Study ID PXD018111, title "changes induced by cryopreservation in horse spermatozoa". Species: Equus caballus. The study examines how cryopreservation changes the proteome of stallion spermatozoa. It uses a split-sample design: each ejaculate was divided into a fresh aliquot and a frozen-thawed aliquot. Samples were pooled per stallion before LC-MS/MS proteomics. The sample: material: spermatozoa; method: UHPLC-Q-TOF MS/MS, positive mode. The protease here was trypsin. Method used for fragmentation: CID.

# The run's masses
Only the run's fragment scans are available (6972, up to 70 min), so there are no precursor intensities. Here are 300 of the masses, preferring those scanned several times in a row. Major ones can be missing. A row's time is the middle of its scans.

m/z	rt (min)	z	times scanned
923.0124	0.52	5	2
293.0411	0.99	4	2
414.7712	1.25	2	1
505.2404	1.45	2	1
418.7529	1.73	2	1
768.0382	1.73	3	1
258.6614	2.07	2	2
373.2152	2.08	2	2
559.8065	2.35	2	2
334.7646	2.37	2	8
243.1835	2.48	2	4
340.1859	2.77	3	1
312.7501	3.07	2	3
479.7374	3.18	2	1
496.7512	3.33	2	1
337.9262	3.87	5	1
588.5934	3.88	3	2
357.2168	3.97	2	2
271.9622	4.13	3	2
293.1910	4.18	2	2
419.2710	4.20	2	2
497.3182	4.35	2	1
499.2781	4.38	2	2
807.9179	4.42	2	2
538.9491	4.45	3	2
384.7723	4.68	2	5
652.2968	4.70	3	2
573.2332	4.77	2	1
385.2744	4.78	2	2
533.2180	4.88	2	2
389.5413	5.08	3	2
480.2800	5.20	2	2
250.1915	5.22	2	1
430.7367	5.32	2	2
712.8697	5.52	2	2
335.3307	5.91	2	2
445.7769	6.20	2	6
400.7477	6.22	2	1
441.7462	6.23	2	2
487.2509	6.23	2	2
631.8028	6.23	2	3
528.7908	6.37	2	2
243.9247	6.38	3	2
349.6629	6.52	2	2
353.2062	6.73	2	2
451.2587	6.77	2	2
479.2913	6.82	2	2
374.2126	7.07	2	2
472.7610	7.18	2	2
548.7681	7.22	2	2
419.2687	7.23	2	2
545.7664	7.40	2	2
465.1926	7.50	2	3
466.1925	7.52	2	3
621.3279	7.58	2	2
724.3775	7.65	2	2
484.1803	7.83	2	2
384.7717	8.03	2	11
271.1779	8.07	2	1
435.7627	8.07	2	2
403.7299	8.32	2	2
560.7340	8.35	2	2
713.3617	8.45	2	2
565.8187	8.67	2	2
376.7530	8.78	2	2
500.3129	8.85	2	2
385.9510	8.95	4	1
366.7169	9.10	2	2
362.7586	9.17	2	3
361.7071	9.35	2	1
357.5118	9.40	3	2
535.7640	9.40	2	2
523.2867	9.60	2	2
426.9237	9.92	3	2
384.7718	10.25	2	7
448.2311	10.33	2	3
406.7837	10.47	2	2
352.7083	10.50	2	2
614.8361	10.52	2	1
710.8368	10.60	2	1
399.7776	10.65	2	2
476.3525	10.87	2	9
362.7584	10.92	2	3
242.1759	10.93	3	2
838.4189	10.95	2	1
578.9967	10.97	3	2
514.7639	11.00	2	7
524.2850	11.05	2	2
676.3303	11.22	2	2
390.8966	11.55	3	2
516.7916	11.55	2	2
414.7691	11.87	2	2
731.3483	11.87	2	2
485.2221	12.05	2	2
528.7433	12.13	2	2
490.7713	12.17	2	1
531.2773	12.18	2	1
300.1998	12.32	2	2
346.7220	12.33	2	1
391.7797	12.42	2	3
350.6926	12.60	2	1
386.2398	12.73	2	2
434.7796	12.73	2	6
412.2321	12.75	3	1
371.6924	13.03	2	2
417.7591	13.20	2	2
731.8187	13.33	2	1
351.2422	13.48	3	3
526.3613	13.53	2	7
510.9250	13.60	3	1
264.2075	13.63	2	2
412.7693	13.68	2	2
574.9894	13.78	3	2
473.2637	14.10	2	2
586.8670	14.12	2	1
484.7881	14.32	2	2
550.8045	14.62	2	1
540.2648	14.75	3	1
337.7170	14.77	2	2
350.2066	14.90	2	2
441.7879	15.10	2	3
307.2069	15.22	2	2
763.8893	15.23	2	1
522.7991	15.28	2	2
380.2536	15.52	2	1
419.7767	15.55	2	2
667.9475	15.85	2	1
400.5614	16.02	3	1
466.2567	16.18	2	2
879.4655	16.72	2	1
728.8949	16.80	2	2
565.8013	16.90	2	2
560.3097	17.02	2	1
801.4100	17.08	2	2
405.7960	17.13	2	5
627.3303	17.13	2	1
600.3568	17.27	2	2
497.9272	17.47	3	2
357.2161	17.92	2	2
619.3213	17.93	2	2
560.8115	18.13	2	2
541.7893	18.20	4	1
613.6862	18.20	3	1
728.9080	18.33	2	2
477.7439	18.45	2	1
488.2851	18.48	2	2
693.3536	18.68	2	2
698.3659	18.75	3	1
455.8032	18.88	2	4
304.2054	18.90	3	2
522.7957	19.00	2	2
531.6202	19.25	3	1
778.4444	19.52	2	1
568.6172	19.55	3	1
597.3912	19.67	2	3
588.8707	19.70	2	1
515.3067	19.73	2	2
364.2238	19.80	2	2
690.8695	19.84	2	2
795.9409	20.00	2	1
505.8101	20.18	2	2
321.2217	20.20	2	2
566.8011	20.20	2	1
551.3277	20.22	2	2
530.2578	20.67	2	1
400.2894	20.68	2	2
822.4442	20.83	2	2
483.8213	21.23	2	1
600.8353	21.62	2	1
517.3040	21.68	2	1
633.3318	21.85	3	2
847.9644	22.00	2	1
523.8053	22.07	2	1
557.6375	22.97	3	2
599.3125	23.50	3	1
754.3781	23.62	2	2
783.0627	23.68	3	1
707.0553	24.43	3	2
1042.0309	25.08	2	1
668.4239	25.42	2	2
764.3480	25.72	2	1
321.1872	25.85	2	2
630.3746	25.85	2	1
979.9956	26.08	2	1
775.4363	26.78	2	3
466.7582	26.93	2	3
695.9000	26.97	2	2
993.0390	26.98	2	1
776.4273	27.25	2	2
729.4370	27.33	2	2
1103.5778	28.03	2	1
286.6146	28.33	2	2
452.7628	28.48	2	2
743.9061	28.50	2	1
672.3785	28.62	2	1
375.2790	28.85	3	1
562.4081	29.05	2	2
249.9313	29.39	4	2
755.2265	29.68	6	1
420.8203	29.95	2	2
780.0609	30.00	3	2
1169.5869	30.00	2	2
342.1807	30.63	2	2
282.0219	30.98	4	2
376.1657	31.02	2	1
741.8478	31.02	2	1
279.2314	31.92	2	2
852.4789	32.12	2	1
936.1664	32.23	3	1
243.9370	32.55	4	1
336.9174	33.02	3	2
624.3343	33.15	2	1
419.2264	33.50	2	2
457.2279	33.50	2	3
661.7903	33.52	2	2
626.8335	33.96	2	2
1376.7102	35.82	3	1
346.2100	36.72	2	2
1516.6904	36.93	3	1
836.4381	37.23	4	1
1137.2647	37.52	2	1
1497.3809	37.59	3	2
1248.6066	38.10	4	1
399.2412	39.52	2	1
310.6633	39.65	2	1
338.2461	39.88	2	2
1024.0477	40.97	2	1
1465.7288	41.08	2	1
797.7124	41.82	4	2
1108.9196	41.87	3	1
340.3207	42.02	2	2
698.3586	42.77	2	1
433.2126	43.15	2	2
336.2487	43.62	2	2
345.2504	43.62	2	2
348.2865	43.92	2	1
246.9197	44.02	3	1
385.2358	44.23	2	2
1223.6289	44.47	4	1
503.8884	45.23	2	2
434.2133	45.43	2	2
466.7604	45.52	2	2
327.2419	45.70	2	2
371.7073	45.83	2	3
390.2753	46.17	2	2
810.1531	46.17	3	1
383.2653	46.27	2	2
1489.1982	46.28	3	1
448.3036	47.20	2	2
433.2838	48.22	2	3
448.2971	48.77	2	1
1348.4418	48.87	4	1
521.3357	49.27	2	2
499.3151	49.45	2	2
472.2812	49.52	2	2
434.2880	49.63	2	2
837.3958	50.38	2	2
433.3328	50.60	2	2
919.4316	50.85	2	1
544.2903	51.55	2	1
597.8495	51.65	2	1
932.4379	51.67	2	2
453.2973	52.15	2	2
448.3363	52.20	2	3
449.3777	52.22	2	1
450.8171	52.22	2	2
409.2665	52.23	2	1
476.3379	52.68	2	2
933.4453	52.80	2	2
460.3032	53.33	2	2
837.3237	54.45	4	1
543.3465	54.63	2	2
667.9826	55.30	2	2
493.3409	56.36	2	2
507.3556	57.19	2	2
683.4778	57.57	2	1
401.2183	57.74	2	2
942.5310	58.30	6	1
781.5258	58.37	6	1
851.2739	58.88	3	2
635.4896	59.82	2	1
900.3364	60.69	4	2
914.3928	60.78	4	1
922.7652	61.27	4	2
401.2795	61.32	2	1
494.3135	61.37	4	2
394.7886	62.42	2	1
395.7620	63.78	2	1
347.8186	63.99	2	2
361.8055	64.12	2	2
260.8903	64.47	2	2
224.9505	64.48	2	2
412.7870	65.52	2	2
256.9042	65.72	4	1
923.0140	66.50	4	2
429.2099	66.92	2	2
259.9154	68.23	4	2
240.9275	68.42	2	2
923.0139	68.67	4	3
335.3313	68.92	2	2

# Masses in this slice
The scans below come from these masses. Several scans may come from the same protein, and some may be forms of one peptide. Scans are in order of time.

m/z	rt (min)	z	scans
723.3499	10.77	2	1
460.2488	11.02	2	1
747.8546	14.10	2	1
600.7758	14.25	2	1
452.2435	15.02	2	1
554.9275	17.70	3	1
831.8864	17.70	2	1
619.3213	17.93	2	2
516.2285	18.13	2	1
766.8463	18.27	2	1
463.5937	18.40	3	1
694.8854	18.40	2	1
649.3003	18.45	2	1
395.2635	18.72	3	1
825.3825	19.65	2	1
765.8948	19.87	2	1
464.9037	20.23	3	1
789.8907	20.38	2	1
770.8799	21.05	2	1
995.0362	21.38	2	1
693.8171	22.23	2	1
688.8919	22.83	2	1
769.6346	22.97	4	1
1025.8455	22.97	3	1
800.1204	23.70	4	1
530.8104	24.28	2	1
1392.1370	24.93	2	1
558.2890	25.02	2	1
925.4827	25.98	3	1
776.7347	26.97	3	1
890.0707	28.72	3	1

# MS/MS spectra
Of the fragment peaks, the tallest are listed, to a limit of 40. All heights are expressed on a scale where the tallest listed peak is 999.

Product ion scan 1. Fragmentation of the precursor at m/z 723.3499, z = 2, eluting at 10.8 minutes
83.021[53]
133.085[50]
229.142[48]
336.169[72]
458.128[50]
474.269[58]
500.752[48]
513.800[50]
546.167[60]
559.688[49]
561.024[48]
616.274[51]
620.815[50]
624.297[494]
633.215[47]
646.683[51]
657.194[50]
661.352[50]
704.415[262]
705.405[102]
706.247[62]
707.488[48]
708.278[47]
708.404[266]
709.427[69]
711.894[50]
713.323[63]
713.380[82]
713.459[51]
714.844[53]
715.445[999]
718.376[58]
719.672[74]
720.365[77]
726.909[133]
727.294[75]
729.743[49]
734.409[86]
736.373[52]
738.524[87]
Peak identities:
- y5+, 474.27
- y11++, 624.30
- b3+ +TPH, 336.17
- precursor-NH3++, 714.84
Peptide: TPHC[Carbamidomethyl]FLTDQGAAK (very likely, 90%)
Protein: Isoaspartyl peptidase/L-asparaginase (ASRGL1, F6R089)

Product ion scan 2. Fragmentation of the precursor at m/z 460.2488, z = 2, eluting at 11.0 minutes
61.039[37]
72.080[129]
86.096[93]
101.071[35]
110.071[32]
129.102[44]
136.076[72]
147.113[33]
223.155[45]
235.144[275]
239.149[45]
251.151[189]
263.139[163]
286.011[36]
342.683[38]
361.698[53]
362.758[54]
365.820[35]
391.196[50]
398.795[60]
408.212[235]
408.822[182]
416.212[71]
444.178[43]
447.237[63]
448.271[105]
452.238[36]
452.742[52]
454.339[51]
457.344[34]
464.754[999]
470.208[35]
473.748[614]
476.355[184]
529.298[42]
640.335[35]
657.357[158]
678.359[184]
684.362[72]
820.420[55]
Peak identities:
- y1+ +K, 147.11
- y4+ +PDG, 416.21
- y5+ +L, 529.30
- y6+ +Q, 657.36
- y7+ +Y, 820.42
- b2+ +VY, 263.14
- b3+ +Q, 391.20
- y1-H2O+, 129.10
- y6-NH3+, 640.34
- a2+, 235.14
- immonium V, 72.08
- immonium L/I, 86.10
- immonium Q, 101.07
- immonium Y, 136.08
Peptide: VYQLPDGK (near certain, 99%)
Protein: Actin related protein T3 (ACTRT3, A0A3Q2HJJ5)

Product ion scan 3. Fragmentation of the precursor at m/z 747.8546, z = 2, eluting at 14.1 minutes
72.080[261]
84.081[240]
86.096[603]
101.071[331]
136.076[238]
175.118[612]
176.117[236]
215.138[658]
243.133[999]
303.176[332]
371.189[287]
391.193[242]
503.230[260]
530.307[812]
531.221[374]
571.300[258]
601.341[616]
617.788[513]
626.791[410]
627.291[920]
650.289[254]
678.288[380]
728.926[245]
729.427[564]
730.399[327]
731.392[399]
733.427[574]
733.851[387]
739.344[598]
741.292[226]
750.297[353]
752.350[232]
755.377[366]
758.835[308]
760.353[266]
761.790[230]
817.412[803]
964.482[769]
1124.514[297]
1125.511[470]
Peak identities:
- y1+ +R, 175.12
- y2+ +Q, 303.18
- y4+ +NL, 530.31
- y5+ +A, 601.34
- y7+ +SE, 817.41
- y8+ +F, 964.48
- y9+ +C[Carbamidomethyl], 1124.51
- y10++ +Q, 626.79
- b2+ +LE, 243.13
- b3+ +Q, 371.19
- b4+ +C[Carbamidomethyl], 531.22
- b5+ +F, 678.29
- y10-H2O++, 617.79
- a2+, 215.14
- a4+, 503.23
- precursor-NH3++, 739.34
- immonium L/I, 86.10
- immonium Q, 101.07
Peptide: LEQC[Carbamidomethyl]FSEANLQR (near certain, 99%)
Protein: Acrosin-binding protein (ACRBP, A0A9L0R2I4)

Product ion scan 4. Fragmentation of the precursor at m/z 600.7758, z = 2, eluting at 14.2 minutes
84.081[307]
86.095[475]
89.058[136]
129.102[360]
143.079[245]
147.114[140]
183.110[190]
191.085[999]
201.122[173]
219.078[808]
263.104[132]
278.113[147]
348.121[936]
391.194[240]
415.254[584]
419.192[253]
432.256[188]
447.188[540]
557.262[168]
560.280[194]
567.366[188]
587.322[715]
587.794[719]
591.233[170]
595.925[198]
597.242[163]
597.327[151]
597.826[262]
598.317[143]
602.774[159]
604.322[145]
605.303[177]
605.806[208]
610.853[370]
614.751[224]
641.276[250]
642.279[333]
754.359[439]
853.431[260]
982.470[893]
Peak identities:
- y1+ +K, 147.11
- y5+, 641.28
- y6+ +I, 754.36
- y7+ +V, 853.43
- y8+ +E, 982.47
- y9++ +M, 557.26
- b2+ +SM, 219.08
- b3+ +E, 348.12
- b4+ +V, 447.19
- b5+ +I, 560.28
- y1-H2O+, 129.10
- a2+, 191.09
- a4+, 419.19
- internal-IS, 201.12
- immonium K-NH3, 84.08
- immonium L/I, 86.10
Peptide: SMEVISDYEK (near certain, 99%)
Protein: Mitochondria-eating protein (SPATA18, A0A3Q2GWW7)

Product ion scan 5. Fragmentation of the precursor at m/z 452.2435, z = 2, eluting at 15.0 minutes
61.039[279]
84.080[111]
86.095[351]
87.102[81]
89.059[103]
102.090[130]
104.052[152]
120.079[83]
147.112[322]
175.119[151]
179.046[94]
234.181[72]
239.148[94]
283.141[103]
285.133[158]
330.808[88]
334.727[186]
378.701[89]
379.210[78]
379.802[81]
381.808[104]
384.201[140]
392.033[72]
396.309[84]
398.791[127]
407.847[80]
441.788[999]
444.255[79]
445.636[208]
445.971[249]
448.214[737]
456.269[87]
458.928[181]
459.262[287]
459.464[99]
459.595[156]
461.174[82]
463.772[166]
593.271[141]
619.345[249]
Peak identities:
- y1+ +K, 147.11
- y5+, 619.35
- y6++ +H, 378.70
- b2+ +FH, 285.13
- b3+ +V, 384.20
- immonium K-NH3, 84.08
- immonium L/I, 86.10
- immonium M, 104.05
- immonium F, 120.08
Peptide: FHVEMLK (very likely, 95%)
Protein: Coiled-coil domain containing 105 (CCDC105, A0A3Q2HKU9)

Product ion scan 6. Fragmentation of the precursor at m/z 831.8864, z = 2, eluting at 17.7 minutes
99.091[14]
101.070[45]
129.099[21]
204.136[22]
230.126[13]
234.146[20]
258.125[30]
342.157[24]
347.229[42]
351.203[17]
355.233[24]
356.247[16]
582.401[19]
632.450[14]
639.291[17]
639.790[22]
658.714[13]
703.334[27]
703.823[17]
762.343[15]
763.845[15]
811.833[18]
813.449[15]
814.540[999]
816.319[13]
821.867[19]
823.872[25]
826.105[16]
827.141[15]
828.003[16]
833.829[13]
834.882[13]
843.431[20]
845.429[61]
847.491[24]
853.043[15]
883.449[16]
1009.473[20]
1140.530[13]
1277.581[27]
Peak identities:
- y2+ +GK, 204.14
- y3+ +F, 351.20
- y9+, 1009.47
- y10+ +M, 1140.53
- y11+ +H, 1277.58
- y11++, 639.29
- y12++ +Q, 703.33
- b2+ +AW, 258.13
- a2+, 230.13
- immonium Q, 101.07
- y11++ M+1, 639.79
Peptide: AWQHMEEETLGFGK (very likely, 90%)
Protein: Acrosin-binding protein (ACRBP, A0A9L0R2I4)

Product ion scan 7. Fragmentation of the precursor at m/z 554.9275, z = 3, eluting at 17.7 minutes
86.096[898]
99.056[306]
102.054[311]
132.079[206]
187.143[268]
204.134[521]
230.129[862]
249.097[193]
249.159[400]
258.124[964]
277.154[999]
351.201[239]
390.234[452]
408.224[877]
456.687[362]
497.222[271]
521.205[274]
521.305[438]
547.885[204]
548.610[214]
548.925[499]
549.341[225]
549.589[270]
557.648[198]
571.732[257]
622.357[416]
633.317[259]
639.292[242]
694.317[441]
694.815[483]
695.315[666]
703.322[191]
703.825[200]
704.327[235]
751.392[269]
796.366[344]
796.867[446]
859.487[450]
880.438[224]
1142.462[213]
The same neutral mass as scan 6, in a different charge state and at about the same time. Recurring here: scan 6's b2+, y2+, y3+, y11++ and y12++.
Peak identities:
- y2+ +GK, 204.13
- y3+ +F, 351.20
- y4+ +G, 408.22
- y5+ +L, 521.31
- y6+ +T, 622.36
- y7+ +E, 751.39
- y8+ +E, 880.44
- y11++ +HME, 639.29
- y12++ +Q, 703.32
- y13++ +W, 796.37
- b2+ +AW, 258.12
- b7++, 456.69
- b8++ +E, 521.21
- b9+ +T, 1142.46
- b9++, 571.73
- y12-H2O++, 694.32
- y12-NH3++, 694.82
- a2+, 230.13
- precursor-H2O+++, 548.93
- immonium L/I, 86.10
- immonium E, 102.05
- y12-NH3++ M+1, 695.32
- y12++ M+1, 703.83
- y12++ M+2, 704.33
- y13++ M+1, 796.87
Peptide: AWQHMEEETLGFGK (near certain, 99%)
Protein: Acrosin-binding protein (ACRBP, A0A9L0R2I4)

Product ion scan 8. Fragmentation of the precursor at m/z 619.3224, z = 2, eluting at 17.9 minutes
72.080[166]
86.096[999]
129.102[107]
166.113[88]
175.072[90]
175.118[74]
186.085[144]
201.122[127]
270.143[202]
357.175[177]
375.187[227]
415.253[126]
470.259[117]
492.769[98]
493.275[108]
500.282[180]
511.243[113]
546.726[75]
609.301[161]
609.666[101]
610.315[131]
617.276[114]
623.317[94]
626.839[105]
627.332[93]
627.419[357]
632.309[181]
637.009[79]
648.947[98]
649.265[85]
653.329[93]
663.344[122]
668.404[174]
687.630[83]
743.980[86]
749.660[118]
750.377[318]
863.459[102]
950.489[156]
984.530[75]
Peak identities:
- y1+ +R, 175.12
- y4+ +PVE, 500.28
- y5+ +Y, 663.34
- y6+ +S, 750.38
- y7+ +I, 863.46
- y8+ +S, 950.49
- b2+ +SS, 175.07
- b4+ +LS, 375.19
- b3-H2O+, 270.14
- b4-H2O+, 357.18
- b5-H2O+, 470.26
- precursor-H2O++, 610.32
- internal-SL, 201.12
- immonium V, 72.08
- immonium L/I, 86.10
Peptide: SSLSISYPVER (near certain, 99%)
Protein: Actin related protein T3 (ACTRT3, A0A3Q2HJJ5)

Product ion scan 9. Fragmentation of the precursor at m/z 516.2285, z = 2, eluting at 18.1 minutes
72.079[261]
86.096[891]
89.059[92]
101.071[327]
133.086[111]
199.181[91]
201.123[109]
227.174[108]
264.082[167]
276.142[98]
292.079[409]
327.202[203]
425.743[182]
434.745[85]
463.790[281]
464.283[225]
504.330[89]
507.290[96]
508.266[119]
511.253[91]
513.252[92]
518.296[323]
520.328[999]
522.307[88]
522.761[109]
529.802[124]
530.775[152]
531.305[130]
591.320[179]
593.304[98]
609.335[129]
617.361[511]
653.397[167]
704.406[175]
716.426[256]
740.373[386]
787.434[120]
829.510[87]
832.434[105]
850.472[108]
Peak identities:
- y5+, 593.30
- y6+ +F, 740.37
- b2+ +MC[Carbamidomethyl], 292.08
- a2+, 264.08
- immonium L/I, 86.10
Peptide: MC[Carbamidomethyl]FSSIMR (toss-up, 40%); something unlisted (toss-up, 60%)
Protein: Actin related protein T3 (ACTRT3, A0A3Q2HJJ5), if the peptide is right

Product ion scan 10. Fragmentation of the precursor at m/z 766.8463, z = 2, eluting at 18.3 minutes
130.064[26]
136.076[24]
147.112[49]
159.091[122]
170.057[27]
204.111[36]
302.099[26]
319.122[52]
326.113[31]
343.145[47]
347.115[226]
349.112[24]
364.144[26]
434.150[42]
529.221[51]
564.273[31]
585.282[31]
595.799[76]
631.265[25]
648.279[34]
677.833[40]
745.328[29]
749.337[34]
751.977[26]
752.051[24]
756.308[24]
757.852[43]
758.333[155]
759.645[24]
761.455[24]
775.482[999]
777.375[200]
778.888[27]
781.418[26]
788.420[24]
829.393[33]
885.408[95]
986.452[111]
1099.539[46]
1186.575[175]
Peak identities:
- y1+ +K, 147.11
- y5+, 564.27
- y8+ +GTY, 885.41
- y9+ +T, 986.45
- y10+ +L, 1099.54
- y11+ +S, 1186.58
- b2+ +WC[Carbamidomethyl], 347.12
- b3+ +S, 434.15
- b5+ +LT, 648.28
- y11-NH3++, 585.28
- b4-H2O+, 529.22
- a2+, 319.12
- precursor-H2O++, 757.85
- precursor-NH3++, 758.33
- immonium Y, 136.08
- immonium W, 159.09
Peptide: WC[Carbamidomethyl]SLTGTYSGSWK (near certain, 99%)
Protein: Seminal plasma protein HSP-1 (P81121)

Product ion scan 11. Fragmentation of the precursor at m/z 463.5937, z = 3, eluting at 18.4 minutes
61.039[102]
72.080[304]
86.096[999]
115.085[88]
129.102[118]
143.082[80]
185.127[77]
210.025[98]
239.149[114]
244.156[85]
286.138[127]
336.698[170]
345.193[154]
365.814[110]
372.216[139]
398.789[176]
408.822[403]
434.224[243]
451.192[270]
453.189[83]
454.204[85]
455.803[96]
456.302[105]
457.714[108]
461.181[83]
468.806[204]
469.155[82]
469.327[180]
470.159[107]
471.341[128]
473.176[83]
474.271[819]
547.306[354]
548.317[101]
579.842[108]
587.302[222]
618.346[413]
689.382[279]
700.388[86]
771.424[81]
Peak identities:
- y4+, 434.22
- y5+ +L, 547.31
- y6+ +A, 618.35
- y7+ +A, 689.38
- y7++, 345.19
- b5+, 587.30
- b6+ +I, 700.39
- b7+ +A, 771.42
- y1-H2O+, 129.10
- immonium L/I, 86.10
Peptide: TLKDEIAALSAEK (very likely, 90%)
Protein: Mitochondria-eating protein (SPATA18, A0A3Q2GWW7)

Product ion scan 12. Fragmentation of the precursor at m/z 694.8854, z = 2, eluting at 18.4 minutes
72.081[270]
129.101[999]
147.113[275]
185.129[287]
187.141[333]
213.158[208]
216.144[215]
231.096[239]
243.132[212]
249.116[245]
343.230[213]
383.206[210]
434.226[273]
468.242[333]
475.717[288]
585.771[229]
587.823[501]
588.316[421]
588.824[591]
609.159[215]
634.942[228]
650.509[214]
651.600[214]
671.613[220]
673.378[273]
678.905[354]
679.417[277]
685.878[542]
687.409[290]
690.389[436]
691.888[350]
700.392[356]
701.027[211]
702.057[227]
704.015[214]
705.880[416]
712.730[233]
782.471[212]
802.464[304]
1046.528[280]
Peak identities:
- y1+ +K, 147.11
- y4+ +SAE, 434.23
- y8+, 802.46
- y10+ +DE, 1046.53
- y11++ +K, 587.82
- b3+ +TLK, 343.23
- b6+ +DEI, 700.39
- y1-H2O+, 129.10
- a2+, 187.14
- precursor-H2O++, 685.88
Peptide: TLKDEIAALSAEK (near certain, 99%)
Protein: Mitochondria-eating protein (SPATA18, A0A3Q2GWW7)

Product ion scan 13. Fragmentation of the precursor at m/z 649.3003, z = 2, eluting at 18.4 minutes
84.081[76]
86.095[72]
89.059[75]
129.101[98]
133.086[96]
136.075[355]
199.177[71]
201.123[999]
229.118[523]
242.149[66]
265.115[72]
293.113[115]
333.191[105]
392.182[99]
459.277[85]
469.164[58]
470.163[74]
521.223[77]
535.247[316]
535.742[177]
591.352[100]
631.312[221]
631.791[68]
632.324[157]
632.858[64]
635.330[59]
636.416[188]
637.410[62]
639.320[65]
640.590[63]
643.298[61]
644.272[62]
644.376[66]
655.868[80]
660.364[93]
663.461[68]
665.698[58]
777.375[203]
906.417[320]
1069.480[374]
Peak identities:
- y2+ +WK, 333.19
- y6+, 777.38
- y7+ +E, 906.42
- y8+ +Y, 1069.48
- y8++, 535.25
- b2+ +DI, 229.12
- b3+ +Y, 392.18
- b4+ +E, 521.22
- y1-H2O+, 129.10
- y5-NH3+, 631.31
- a2+, 201.12
- internal-YE-CO, 265.12
- internal-YE, 293.11
- immonium K-NH3, 84.08
- immonium L/I, 86.10
- immonium Y, 136.08
Peptide: DIYEEDSIWK (likely, 65%); something unlisted (long shot, 35%)
Protein: Acrosin-binding protein (ACRBP, A0A9L0R2I4), if the peptide is right

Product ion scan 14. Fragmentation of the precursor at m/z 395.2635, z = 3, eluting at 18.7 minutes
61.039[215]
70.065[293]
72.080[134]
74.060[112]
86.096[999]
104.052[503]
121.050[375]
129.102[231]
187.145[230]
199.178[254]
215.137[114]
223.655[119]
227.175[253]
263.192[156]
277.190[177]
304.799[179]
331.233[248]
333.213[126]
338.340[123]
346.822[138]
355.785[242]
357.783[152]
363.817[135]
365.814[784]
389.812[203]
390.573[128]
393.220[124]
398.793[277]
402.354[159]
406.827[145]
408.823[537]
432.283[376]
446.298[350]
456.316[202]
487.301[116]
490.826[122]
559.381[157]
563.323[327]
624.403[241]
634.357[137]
Peak identities:
- y1++ +K, 74.06
- y3+ +VS, 333.21
- y4+ +L, 446.30
- y4++, 223.66
- y5+ +I, 559.38
- y1-H2O+, 129.10
- y4-NH3++, 215.14
- immonium V, 72.08
- immonium L/I, 86.10
Peptide: LKGLGGVILVSK (very likely, 90%)
Protein: Isoaspartyl peptidase/L-asparaginase (ASRGL1, F6R089)
Probably co-isolated: TLKIPAMTIAK [z=3] - y3+ 331.23, y4+ 432.28, b4+ 456.32, y5+ 563.32, y6+ 634.36

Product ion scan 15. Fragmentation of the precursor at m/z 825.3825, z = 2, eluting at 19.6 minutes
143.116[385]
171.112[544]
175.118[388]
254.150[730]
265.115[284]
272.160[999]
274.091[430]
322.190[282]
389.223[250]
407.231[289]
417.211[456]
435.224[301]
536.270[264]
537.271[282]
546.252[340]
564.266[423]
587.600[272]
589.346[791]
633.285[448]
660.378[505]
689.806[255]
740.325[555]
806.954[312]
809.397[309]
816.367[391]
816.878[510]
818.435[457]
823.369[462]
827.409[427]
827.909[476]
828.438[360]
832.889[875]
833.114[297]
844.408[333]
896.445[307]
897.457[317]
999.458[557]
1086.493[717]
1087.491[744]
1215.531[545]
Peak identities:
- y1+ +R, 175.12
- y2+ +F, 322.19
- y8+, 896.45
- y9+ +C, 999.46
- y10+ +S, 1086.49
- y11+ +E, 1215.53
- y12++ +Y, 689.81
- y13++ +T, 740.33
- b2+ +GL, 171.11
- b3+ +T, 272.16
- b4+ +Y, 435.22
- b5+ +E, 564.27
- b3-H2O+, 254.15
- b4-H2O+, 417.21
- b5-H2O+, 546.25
- b6-H2O+, 633.29
- a2+, 143.12
- a4+, 407.23
- a5+, 536.27
- precursor-H2O++, 816.37
- y10+ M+1, 1087.49
Peptide: GLTYESCTTDGSLFR (near certain, 99%)
Protein: a variant or close relative of Seminal plasma protein HSP-1 (P81121)

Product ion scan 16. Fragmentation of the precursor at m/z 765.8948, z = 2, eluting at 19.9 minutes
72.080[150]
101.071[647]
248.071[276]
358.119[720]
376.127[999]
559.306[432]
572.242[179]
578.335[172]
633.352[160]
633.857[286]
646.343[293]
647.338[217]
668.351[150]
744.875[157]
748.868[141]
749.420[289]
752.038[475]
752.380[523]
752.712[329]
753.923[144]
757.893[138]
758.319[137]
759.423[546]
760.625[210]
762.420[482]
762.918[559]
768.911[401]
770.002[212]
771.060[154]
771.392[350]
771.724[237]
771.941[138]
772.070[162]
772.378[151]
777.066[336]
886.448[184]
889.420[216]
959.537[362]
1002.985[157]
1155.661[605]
Peak identities:
- y5+, 559.31
- y6+ +S, 646.34
- y7+ +L, 759.42
- y9+ +SI, 959.54
- y11+ +PV, 1155.66
- y11++, 578.34
- b2+ +C[Carbamidomethyl]S, 248.07
- b3+ +Q, 376.13
- b5+ +PV, 572.24
- y12-H2O++, 633.35
- y12-NH3++, 633.86
- b3-H2O+, 358.12
- immonium V, 72.08
- immonium Q, 101.07
Peptide: C[Carbamidomethyl]SQPVSILSPDSLK (very likely, 90%)
Protein: Acrosin-binding protein (ACRBP, A0A9L0R2I4)

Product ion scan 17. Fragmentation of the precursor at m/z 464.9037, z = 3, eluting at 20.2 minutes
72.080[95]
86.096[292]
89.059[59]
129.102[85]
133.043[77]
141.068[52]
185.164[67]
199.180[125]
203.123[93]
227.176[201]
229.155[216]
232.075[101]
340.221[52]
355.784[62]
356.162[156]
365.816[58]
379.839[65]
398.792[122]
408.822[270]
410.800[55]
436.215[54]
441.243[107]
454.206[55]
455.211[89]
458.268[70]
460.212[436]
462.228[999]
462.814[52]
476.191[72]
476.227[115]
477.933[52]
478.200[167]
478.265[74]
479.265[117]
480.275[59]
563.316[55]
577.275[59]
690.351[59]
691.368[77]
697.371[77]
Peak identities:
- y5+, 690.35
- b8++, 460.21
- immonium L/I, 86.10
Peptide: SMQDKLESWLR (toss-up, 60%); something unlisted (toss-up, 40%)
Protein: Mitochondria-eating protein (SPATA18, A0A3Q2GWW7), if the peptide is right

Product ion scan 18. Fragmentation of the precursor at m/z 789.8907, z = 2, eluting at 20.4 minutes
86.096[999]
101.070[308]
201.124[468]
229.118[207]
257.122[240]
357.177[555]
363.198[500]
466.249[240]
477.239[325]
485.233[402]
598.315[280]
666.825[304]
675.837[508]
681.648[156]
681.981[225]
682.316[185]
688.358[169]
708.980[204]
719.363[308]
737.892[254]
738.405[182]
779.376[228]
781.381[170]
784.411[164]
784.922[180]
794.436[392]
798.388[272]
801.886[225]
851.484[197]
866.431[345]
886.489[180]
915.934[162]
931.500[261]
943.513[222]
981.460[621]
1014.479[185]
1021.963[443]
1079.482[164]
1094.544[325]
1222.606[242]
Peak identities:
- y3+ +STR, 363.20
- y4+ +N, 477.24
- y6+ +EL, 719.36
- y7+ +F, 866.43
- y8+ +D, 981.46
- y9+ +L, 1094.54
- y10+ +Q, 1222.61
- y11++ +Q, 675.84
- b2+ +DI, 229.12
- b3+ +Q, 357.18
- b4+ +Q, 485.23
- b5+ +L, 598.32
- y11-H2O++, 666.83
- a2+, 201.12
- precursor-NH3++, 781.38
- internal-QQ, 257.12
- immonium L/I, 86.10
- immonium Q, 101.07
Peptide: DIQQLDFELNSTR (near certain, 99%)
Protein: Mitochondria-eating protein (SPATA18, A0A3Q2GWW7)

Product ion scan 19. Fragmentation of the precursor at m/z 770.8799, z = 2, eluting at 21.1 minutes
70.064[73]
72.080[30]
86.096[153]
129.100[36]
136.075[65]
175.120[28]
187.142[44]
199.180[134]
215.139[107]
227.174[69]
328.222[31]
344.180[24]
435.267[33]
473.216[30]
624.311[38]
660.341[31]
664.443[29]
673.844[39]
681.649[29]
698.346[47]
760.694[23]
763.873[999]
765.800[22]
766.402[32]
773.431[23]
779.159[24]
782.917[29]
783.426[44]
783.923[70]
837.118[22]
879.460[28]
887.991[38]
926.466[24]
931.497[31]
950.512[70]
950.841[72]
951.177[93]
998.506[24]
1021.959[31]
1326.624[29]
Peak identities:
- y6+, 698.35
- y8+ +DI, 926.47
- y12+, 1326.62
- b2+ +TL, 215.14
- b3+ +E, 344.18
- b4+ +E, 473.22
- y1-H2O+, 129.10
- a2+, 187.14
- immonium L/I, 86.10
- immonium Y, 136.08
Peptide: TLEEAADISLGYMK (very likely, 90%)
Protein: Isoaspartyl peptidase/L-asparaginase (ASRGL1, F6R089)

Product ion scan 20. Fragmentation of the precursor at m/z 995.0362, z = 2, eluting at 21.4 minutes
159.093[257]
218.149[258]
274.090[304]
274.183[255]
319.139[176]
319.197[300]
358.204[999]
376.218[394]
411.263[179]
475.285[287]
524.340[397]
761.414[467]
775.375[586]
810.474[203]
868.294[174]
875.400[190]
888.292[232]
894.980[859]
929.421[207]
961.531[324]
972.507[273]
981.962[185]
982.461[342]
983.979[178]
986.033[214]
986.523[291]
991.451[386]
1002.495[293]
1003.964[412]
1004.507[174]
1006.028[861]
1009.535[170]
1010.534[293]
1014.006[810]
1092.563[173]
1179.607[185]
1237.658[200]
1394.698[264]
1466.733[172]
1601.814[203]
Peak identities:
- y2+ +AK, 218.15
- y3+ +T, 319.20
- y4+ +G, 376.22
- y5+ +V, 475.29
- y8+ +GTQ, 761.41
- y10+ +SI, 961.53
- y11+ +M, 1092.56
- y12+ +S, 1179.61
- y14+ +SQ, 1394.70
- y18++, 894.98
- b4+, 411.26
- b5+ +L, 524.34
- b8+ +ASQ, 810.47
- y4-H2O+, 358.20
- b10-H2O+, 1010.53
- precursor-H2O++, 986.03
- precursor-NH3++, 986.52
Peptide: ISPLLASQSMSIGTQVGTAK (near certain, 99%)
Protein: Acrosin-binding protein (ACRBP, A0A9L0R2I4)

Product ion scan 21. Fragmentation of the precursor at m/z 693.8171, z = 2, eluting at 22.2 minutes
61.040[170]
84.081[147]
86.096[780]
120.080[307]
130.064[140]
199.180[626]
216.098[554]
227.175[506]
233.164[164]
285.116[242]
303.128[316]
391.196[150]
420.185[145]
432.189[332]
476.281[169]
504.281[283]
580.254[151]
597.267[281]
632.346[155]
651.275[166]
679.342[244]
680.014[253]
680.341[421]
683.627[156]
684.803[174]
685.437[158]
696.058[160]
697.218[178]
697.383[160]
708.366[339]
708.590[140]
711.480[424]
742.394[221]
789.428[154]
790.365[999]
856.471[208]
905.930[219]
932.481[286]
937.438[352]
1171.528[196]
Peak identities:
- y6+, 790.37
- y7+ +F, 937.44
- y9+ +SF, 1171.53
- b2+ +TN, 216.10
- b3+ +S, 303.13
- b5+ +FF, 597.27
- b3-H2O+, 285.12
- b4-H2O+, 432.19
- precursor-H2O++, 684.80
- immonium F, 120.08
Peptide: TNSFFPWC[Carbamidomethyl]ATR (very likely, 90%)
Protein: Epididymal sperm-binding protein 1 (ELSPBP1, A0A9L0SM97)

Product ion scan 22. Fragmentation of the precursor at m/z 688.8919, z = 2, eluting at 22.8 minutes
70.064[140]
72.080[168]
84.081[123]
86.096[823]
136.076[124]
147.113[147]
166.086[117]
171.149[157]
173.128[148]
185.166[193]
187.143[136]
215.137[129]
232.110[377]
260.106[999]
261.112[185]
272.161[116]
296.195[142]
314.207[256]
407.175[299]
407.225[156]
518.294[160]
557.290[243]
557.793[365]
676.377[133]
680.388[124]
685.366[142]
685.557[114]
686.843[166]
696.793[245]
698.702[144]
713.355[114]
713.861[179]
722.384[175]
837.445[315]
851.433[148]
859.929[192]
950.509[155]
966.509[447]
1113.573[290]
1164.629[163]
Peak identities:
- y1+ +K, 147.11
- y3+ +PY, 407.23
- y6+ +PAF, 722.38
- y7+ +E, 851.43
- y8+ +V, 950.51
- y10+ +TI, 1164.63
- b3+ +LVT, 314.21
- b3-H2O+, 296.20
- a2+, 185.17
- precursor-NH3++, 680.39
- immonium P, 70.06
- immonium V, 72.08
- immonium K-NH3, 84.08
- immonium L/I, 86.10
- immonium Y, 136.08
Peptide: LVTIVEPAFPYK (near certain, 99%)
Protein: Golgi associated RAB2 interactor family member 5B (GARIN5B, F7BGV3)

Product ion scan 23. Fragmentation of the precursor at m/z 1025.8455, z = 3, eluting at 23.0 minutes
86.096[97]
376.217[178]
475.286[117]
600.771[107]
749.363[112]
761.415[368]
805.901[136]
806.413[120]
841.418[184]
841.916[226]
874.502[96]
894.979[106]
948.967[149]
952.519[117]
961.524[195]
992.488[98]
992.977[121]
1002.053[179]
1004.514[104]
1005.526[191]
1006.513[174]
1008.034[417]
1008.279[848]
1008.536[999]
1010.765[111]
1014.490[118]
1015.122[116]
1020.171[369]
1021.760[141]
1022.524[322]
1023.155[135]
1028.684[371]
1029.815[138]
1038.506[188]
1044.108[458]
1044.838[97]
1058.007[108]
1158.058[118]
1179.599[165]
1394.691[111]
Against scan 20, this peptide measures about 1086.46 Da heavier. Recurring here: scan 20's y4+, y5+, y8+, y10+, y12+, y14+ and y18++.
Peak identities:
- y4+, 376.22
- y5+ +V, 475.29
- y8+ +GTQ, 761.42
- y9+ +I, 874.50
- y10+ +S, 961.52
- y12+ +SM, 1179.60
- y14+ +SQ, 1394.69
- y18++, 894.98
- b10++, 600.77
- b13++ +SPL, 749.36
- b14++ +L, 805.90
- b15++ +A, 841.42
- b17++ +SQ, 948.97
- b18++ +S, 992.49
- b19++ +M, 1058.01
- b21++ +SI, 1158.06
- precursor-NH3+++, 1020.17
- immonium L/I, 86.10
- b15++ M+1, 841.92
Peptide: C[Carbamidomethyl]DNSHKTPFISPLLASQSMSIGTQVGTAK (very likely, 90%)
Protein: Acrosin-binding protein (ACRBP, A0A9L0R2I4)

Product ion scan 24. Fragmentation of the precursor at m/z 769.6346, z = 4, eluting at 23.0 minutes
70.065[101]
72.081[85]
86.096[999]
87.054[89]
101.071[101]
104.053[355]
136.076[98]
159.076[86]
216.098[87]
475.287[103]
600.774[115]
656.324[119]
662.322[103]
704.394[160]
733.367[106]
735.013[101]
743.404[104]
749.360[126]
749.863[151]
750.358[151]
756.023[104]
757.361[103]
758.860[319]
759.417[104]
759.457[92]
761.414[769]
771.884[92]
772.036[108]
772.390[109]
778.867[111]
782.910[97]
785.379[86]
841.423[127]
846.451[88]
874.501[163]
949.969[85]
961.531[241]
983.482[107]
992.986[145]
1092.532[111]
Same neutral mass as scan 23, in a different charge state and at about the same time. Shared peaks include scan 23's b10++, b13++, b15++, y5+, y8+, y9+ and y10+.
Peak identities:
- y5+, 475.29
- y7+ +TQ, 704.39
- y8+ +G, 761.41
- y9+ +I, 874.50
- y10+ +S, 961.53
- y15++, 733.37
- y17++ +LL, 846.45
- b10++, 600.77
- b13++ +SPL, 749.36
- b15++ +LA, 841.42
- y8-H2O+, 743.40
- b18-H2O++, 983.48
- internal-AS, 159.08
- internal-SQ, 216.10
- immonium P, 70.07
- immonium V, 72.08
- immonium L/I, 86.10
- immonium N, 87.05
- immonium Q, 101.07
- immonium M, 104.05
- b13++ M+1, 749.86
- b13++ M+2, 750.36
Peptide: C[Carbamidomethyl]DNSHKTPFISPLLASQSMSIGTQVGTAK (very likely, 90%)
Protein: Acrosin-binding protein (ACRBP, A0A9L0R2I4)

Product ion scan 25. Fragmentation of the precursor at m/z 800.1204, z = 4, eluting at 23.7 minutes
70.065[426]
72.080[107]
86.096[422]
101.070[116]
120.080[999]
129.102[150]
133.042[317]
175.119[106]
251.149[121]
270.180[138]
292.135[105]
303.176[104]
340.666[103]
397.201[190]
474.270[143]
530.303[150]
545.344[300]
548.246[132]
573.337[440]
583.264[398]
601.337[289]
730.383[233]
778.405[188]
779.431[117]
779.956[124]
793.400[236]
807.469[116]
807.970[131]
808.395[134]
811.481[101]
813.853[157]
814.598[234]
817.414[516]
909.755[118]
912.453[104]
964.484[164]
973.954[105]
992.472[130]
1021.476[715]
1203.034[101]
Compared with scan 3, this peptide measures about 1702.76 Da heavier. The peaks in common include scan 3's y1+, y2+, y4+, y5+, y7+ and y8+.
Peak identities:
- y1+ +R, 175.12
- y2+ +Q, 303.18
- y4+ +NL, 530.30
- y5+ +A, 601.34
- y6+ +E, 730.38
- y7+ +S, 817.41
- y8+ +F, 964.48
- y19++, 1203.03
- b2+ +HL, 251.15
- b5+ +ATC[Carbamidomethyl], 583.26
- b5++, 292.14
- b6++ +P, 340.67
- b7+ +L, 793.40
- b7++, 397.20
- immonium P, 70.07
- immonium L/I, 86.10
- immonium Q, 101.07
- immonium F, 120.08
- immonium C(cam), 133.04
Peptide: HLATC[Carbamidomethyl]PLC[Carbamidomethyl]DFC[Carbamidomethyl]SLKLEQC[Carbamidomethyl]FSEANLQR (very likely, 90%)
Protein: Acrosin-binding protein (ACRBP, A0A9L0R2I4)

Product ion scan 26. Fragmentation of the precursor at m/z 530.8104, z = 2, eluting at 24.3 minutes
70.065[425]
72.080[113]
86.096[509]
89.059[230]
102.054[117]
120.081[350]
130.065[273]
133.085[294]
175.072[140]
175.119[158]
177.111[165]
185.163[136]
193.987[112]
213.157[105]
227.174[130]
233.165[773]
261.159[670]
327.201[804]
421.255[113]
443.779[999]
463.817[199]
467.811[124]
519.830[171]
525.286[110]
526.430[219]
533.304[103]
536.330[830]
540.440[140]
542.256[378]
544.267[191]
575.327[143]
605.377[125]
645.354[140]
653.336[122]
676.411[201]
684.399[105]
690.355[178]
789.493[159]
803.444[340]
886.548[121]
Peak identities:
- y1+ +R, 175.12
- y3+ +FV, 421.26
- y5+ +AL, 605.38
- y6+ +A, 676.41
- y7+ +L, 789.49
- y8+ +P, 886.55
- y8++, 443.78
- b2+ +SS, 175.07
- immonium P, 70.07
- immonium V, 72.08
- immonium L/I, 86.10
- immonium F, 120.08
Peptide: SSPLAALFVR (near certain, 99%)
Protein: Hyaluronidase (SPAM1, F7B5T3)

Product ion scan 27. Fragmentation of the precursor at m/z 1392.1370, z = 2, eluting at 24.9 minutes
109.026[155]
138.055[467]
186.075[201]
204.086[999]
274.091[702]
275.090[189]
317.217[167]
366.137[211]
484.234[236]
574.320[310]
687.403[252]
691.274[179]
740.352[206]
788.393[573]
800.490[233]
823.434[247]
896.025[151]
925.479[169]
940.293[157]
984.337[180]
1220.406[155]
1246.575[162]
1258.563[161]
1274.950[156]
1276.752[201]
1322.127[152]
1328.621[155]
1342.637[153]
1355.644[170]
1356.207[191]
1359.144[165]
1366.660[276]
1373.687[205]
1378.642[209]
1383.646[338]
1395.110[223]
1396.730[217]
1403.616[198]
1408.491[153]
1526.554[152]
Peak identities:
- y3+ +VAK, 317.22
- y5+ +EQ, 574.32
- y6+ +I, 687.40
- y7+ +L, 800.49
- b8+, 984.34
- b6-H2O+, 691.27
Peptide: EYNTNSC[Carbamidomethyl]DQNLNQC[Carbamidomethyl]LELIEQVAK (toss-up, 60%); something unlisted (toss-up, 40%)
Protein: Mitochondria-eating protein (SPATA18, A0A3Q2GWW7), if the peptide is right

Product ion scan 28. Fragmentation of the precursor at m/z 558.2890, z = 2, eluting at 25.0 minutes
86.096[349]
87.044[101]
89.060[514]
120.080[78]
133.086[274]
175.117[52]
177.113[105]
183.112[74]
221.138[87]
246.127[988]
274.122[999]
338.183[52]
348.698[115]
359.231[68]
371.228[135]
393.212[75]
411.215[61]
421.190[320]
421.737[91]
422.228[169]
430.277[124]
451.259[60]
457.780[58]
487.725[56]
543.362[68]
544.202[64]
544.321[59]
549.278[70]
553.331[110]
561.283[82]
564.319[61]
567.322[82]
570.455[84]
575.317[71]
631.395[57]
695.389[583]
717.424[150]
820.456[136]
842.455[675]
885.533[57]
Peak identities:
- y1+ +R, 175.12
- y2+ +Y, 338.18
- y3+ +I, 451.26
- y5+ +PF, 695.39
- y6+ +F, 842.46
- y6++, 421.74
- b2+ +C[Carbamidomethyl]I, 274.12
- b3+ +F, 421.19
- a2+, 246.13
- precursor-H2O++, 549.28
- immonium L/I, 86.10
- immonium F, 120.08
Peptide: C[Carbamidomethyl]IFPFIYR (very likely, 95%)
Protein: Epididymal sperm-binding protein 1 (ELSPBP1, A0A9L0SM97)

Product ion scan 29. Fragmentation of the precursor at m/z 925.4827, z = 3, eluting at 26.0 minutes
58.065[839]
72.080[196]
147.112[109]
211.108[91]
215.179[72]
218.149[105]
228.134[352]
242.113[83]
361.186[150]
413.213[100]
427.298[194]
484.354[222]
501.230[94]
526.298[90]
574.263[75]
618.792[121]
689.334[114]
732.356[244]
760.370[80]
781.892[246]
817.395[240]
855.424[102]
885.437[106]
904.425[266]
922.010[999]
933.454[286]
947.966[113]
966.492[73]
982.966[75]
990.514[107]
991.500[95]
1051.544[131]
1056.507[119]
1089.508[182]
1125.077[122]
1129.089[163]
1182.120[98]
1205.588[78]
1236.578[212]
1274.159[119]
Peak identities:
- y1+ +K, 147.11
- y18++, 966.49
- y20++ +GI, 1051.54
- y21++ +F, 1125.08
- y24++ +GQL, 1274.16
- b2+ +VQ, 228.13
- b4+ +GQ, 413.21
- b5+ +L, 526.30
- b2-NH3+, 211.11
- immonium V, 72.08
Peptide: VQGQLFGILTTTAQEGGHYDGVEIIK (toss-up, 60%); something unlisted (toss-up, 40%)
Protein: Mitochondria-eating protein (SPATA18, A0A3Q2GWW7), if the peptide is right

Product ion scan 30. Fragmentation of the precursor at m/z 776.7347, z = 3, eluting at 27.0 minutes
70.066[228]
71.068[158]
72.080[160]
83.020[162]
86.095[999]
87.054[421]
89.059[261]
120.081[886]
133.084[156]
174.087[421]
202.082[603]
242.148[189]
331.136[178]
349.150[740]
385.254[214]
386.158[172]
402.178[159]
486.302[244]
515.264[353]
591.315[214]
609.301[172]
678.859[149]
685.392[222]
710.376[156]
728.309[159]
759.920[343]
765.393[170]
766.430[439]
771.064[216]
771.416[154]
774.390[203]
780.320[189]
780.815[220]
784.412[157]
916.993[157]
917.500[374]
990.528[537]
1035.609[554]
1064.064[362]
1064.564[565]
Peak identities:
- y6+, 685.39
- y15++, 759.92
- y18++ +SNI, 916.99
- y19++ +F, 990.53
- y20++ +F, 1064.06
- b2+ +NS, 202.08
- b3+ +F, 349.15
- b3-H2O+, 331.14
- a1+, 87.05
- a2+, 174.09
- precursor-NH3+++, 771.06
- internal-LAG, 242.15
- immonium P, 70.07
- immonium L/I, 86.10
- immonium F, 120.08
- y20++ M+1, 1064.56
Peptide: NSFFSNIILAGGSTSFPGLDKR (toss-up, 60%); something unlisted (toss-up, 40%)
Protein: Actin related protein T3 (ACTRT3, A0A3Q2HJJ5), if the peptide is right

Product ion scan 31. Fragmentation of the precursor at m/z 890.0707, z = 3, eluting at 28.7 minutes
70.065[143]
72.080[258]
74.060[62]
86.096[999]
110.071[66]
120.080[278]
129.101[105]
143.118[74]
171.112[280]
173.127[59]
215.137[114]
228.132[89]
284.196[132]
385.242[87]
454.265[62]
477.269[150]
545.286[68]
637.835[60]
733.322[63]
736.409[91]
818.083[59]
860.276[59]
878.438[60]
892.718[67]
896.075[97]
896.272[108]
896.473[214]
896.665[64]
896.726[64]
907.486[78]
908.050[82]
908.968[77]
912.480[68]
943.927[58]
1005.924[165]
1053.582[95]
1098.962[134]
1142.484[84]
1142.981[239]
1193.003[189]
Peak identities:
- y1++ +K, 74.06
- y11++, 733.32
- y16++, 1005.92
- y17++ +W, 1098.96
- y18++ +S, 1142.48
- y19++ +T, 1193.00
- b2+ +GL, 171.11
- b3+ +I, 284.20
- b4+ +T, 385.24
- y1-H2O+, 129.10
- b5-H2O+, 454.27
- a2+, 143.12
- internal-IT, 215.14
- internal-NL, 228.13
- immonium L/I, 86.10
- immonium H, 110.07
Peptide: GLITSWGDMEIMWNHMYDNNLK (very likely, 90%)
Protein: Actin related protein T3 (ACTRT3, A0A3Q2HJJ5)

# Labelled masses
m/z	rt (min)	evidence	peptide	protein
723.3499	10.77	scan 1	TPHC[Carbamidomethyl]FLTDQGAAK	ASRGL1
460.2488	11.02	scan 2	VYQLPDGK	ACTRT3
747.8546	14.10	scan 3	LEQC[Carbamidomethyl]FSEANLQR	ACRBP
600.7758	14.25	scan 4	SMEVISDYEK	SPATA18
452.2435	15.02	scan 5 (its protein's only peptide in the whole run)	FHVEMLK	CCDC105 (rests on one peptide)
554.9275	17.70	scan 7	AWQHMEEETLGFGK	ACRBP
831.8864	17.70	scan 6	AWQHMEEETLGFGK	ACRBP
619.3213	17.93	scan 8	SSLSISYPVER	ACTRT3
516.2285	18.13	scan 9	MC[Carbamidomethyl]FSSIMR (only a guess)	ACTRT3, if the peptide is right
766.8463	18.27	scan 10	WC[Carbamidomethyl]SLTGTYSGSWK	Seminal plasma protein HSP-1 (P81121)
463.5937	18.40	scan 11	TLKDEIAALSAEK	SPATA18
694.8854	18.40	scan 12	TLKDEIAALSAEK	SPATA18
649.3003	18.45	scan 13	DIYEEDSIWK (uncertain)	ACRBP, if the peptide is right
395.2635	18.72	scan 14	LKGLGGVILVSK	ASRGL1
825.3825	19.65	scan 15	GLTYESCTTDGSLFR	a variant or close relative of Seminal plasma protein HSP-1 (P81121)
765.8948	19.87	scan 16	C[Carbamidomethyl]SQPVSILSPDSLK	ACRBP
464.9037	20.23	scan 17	SMQDKLESWLR (uncertain)	SPATA18, if the peptide is right
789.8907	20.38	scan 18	DIQQLDFELNSTR	SPATA18
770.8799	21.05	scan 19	TLEEAADISLGYMK	ASRGL1
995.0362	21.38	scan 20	ISPLLASQSMSIGTQVGTAK	ACRBP
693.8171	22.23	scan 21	TNSFFPWC[Carbamidomethyl]ATR	ELSPBP1
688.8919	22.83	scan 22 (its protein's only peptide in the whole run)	LVTIVEPAFPYK	GARIN5B (rests on one peptide)
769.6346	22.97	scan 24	C[Carbamidomethyl]DNSHKTPFISPLLASQSMSIGTQVGTAK	ACRBP
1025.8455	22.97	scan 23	C[Carbamidomethyl]DNSHKTPFISPLLASQSMSIGTQVGTAK	ACRBP
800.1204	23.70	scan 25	HLATC[Carbamidomethyl]PLC[Carbamidomethyl]DFC[Carbamidomethyl]SLKLEQC[Carbamidomethyl]FSEANLQR	ACRBP
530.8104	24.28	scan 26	SSPLAALFVR	SPAM1
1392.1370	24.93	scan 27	EYNTNSC[Carbamidomethyl]DQNLNQC[Carbamidomethyl]LELIEQVAK (uncertain)	SPATA18, if the peptide is right
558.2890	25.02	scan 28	C[Carbamidomethyl]IFPFIYR	ELSPBP1
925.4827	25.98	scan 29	VQGQLFGILTTTAQEGGHYDGVEIIK (uncertain)	SPATA18, if the peptide is right
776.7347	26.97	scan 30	NSFFSNIILAGGSTSFPGLDKR (uncertain)	ACTRT3, if the peptide is right
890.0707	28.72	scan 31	GLITSWGDMEIMWNHMYDNNLK	ACTRT3

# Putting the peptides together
- Scans 1, 14 and 19: 3 peptides of Isoaspartyl peptidase/L-asparaginase (ASRGL1, F6R089). These scans cover residues 112-124, 243-256 and 259-270 of its 308 residues.
- Scans 2, 8 and 31: 3 peptides of Actin related protein T3 (ACTRT3, A0A3Q2HJJ5). These scans cover residues 62-94 and 236-243 of its 372 residues. Scans 9 and 30 may belong here too.
- Scans 3, 6, 7, 16, 20, 23, 24 and 25: 6 peptides of Acrosin-binding protein (ACRBP, A0A9L0R2I4). These scans cover residues 256-269, 478-491, 501-526 and 529-557 of its 676 residues. Scan 13 may belong here too.
- Scans 4, 11, 12 and 18: 3 peptides of Mitochondria-eating protein (SPATA18, A0A3Q2GWW7). These scans cover residues 120-132, 222-231 and 235-247 of its 557 residues. Scans 17, 27 and 29 may belong here too.
- Scans 10 and 15: 2 peptides of Seminal plasma protein HSP-1 (P81121) or of its close relatives.
- Scans 21 and 28: 2 peptides of Epididymal sperm-binding protein 1 (ELSPBP1, A0A9L0SM97). These scans cover residues 46-56 and 74-81 of its 223 residues.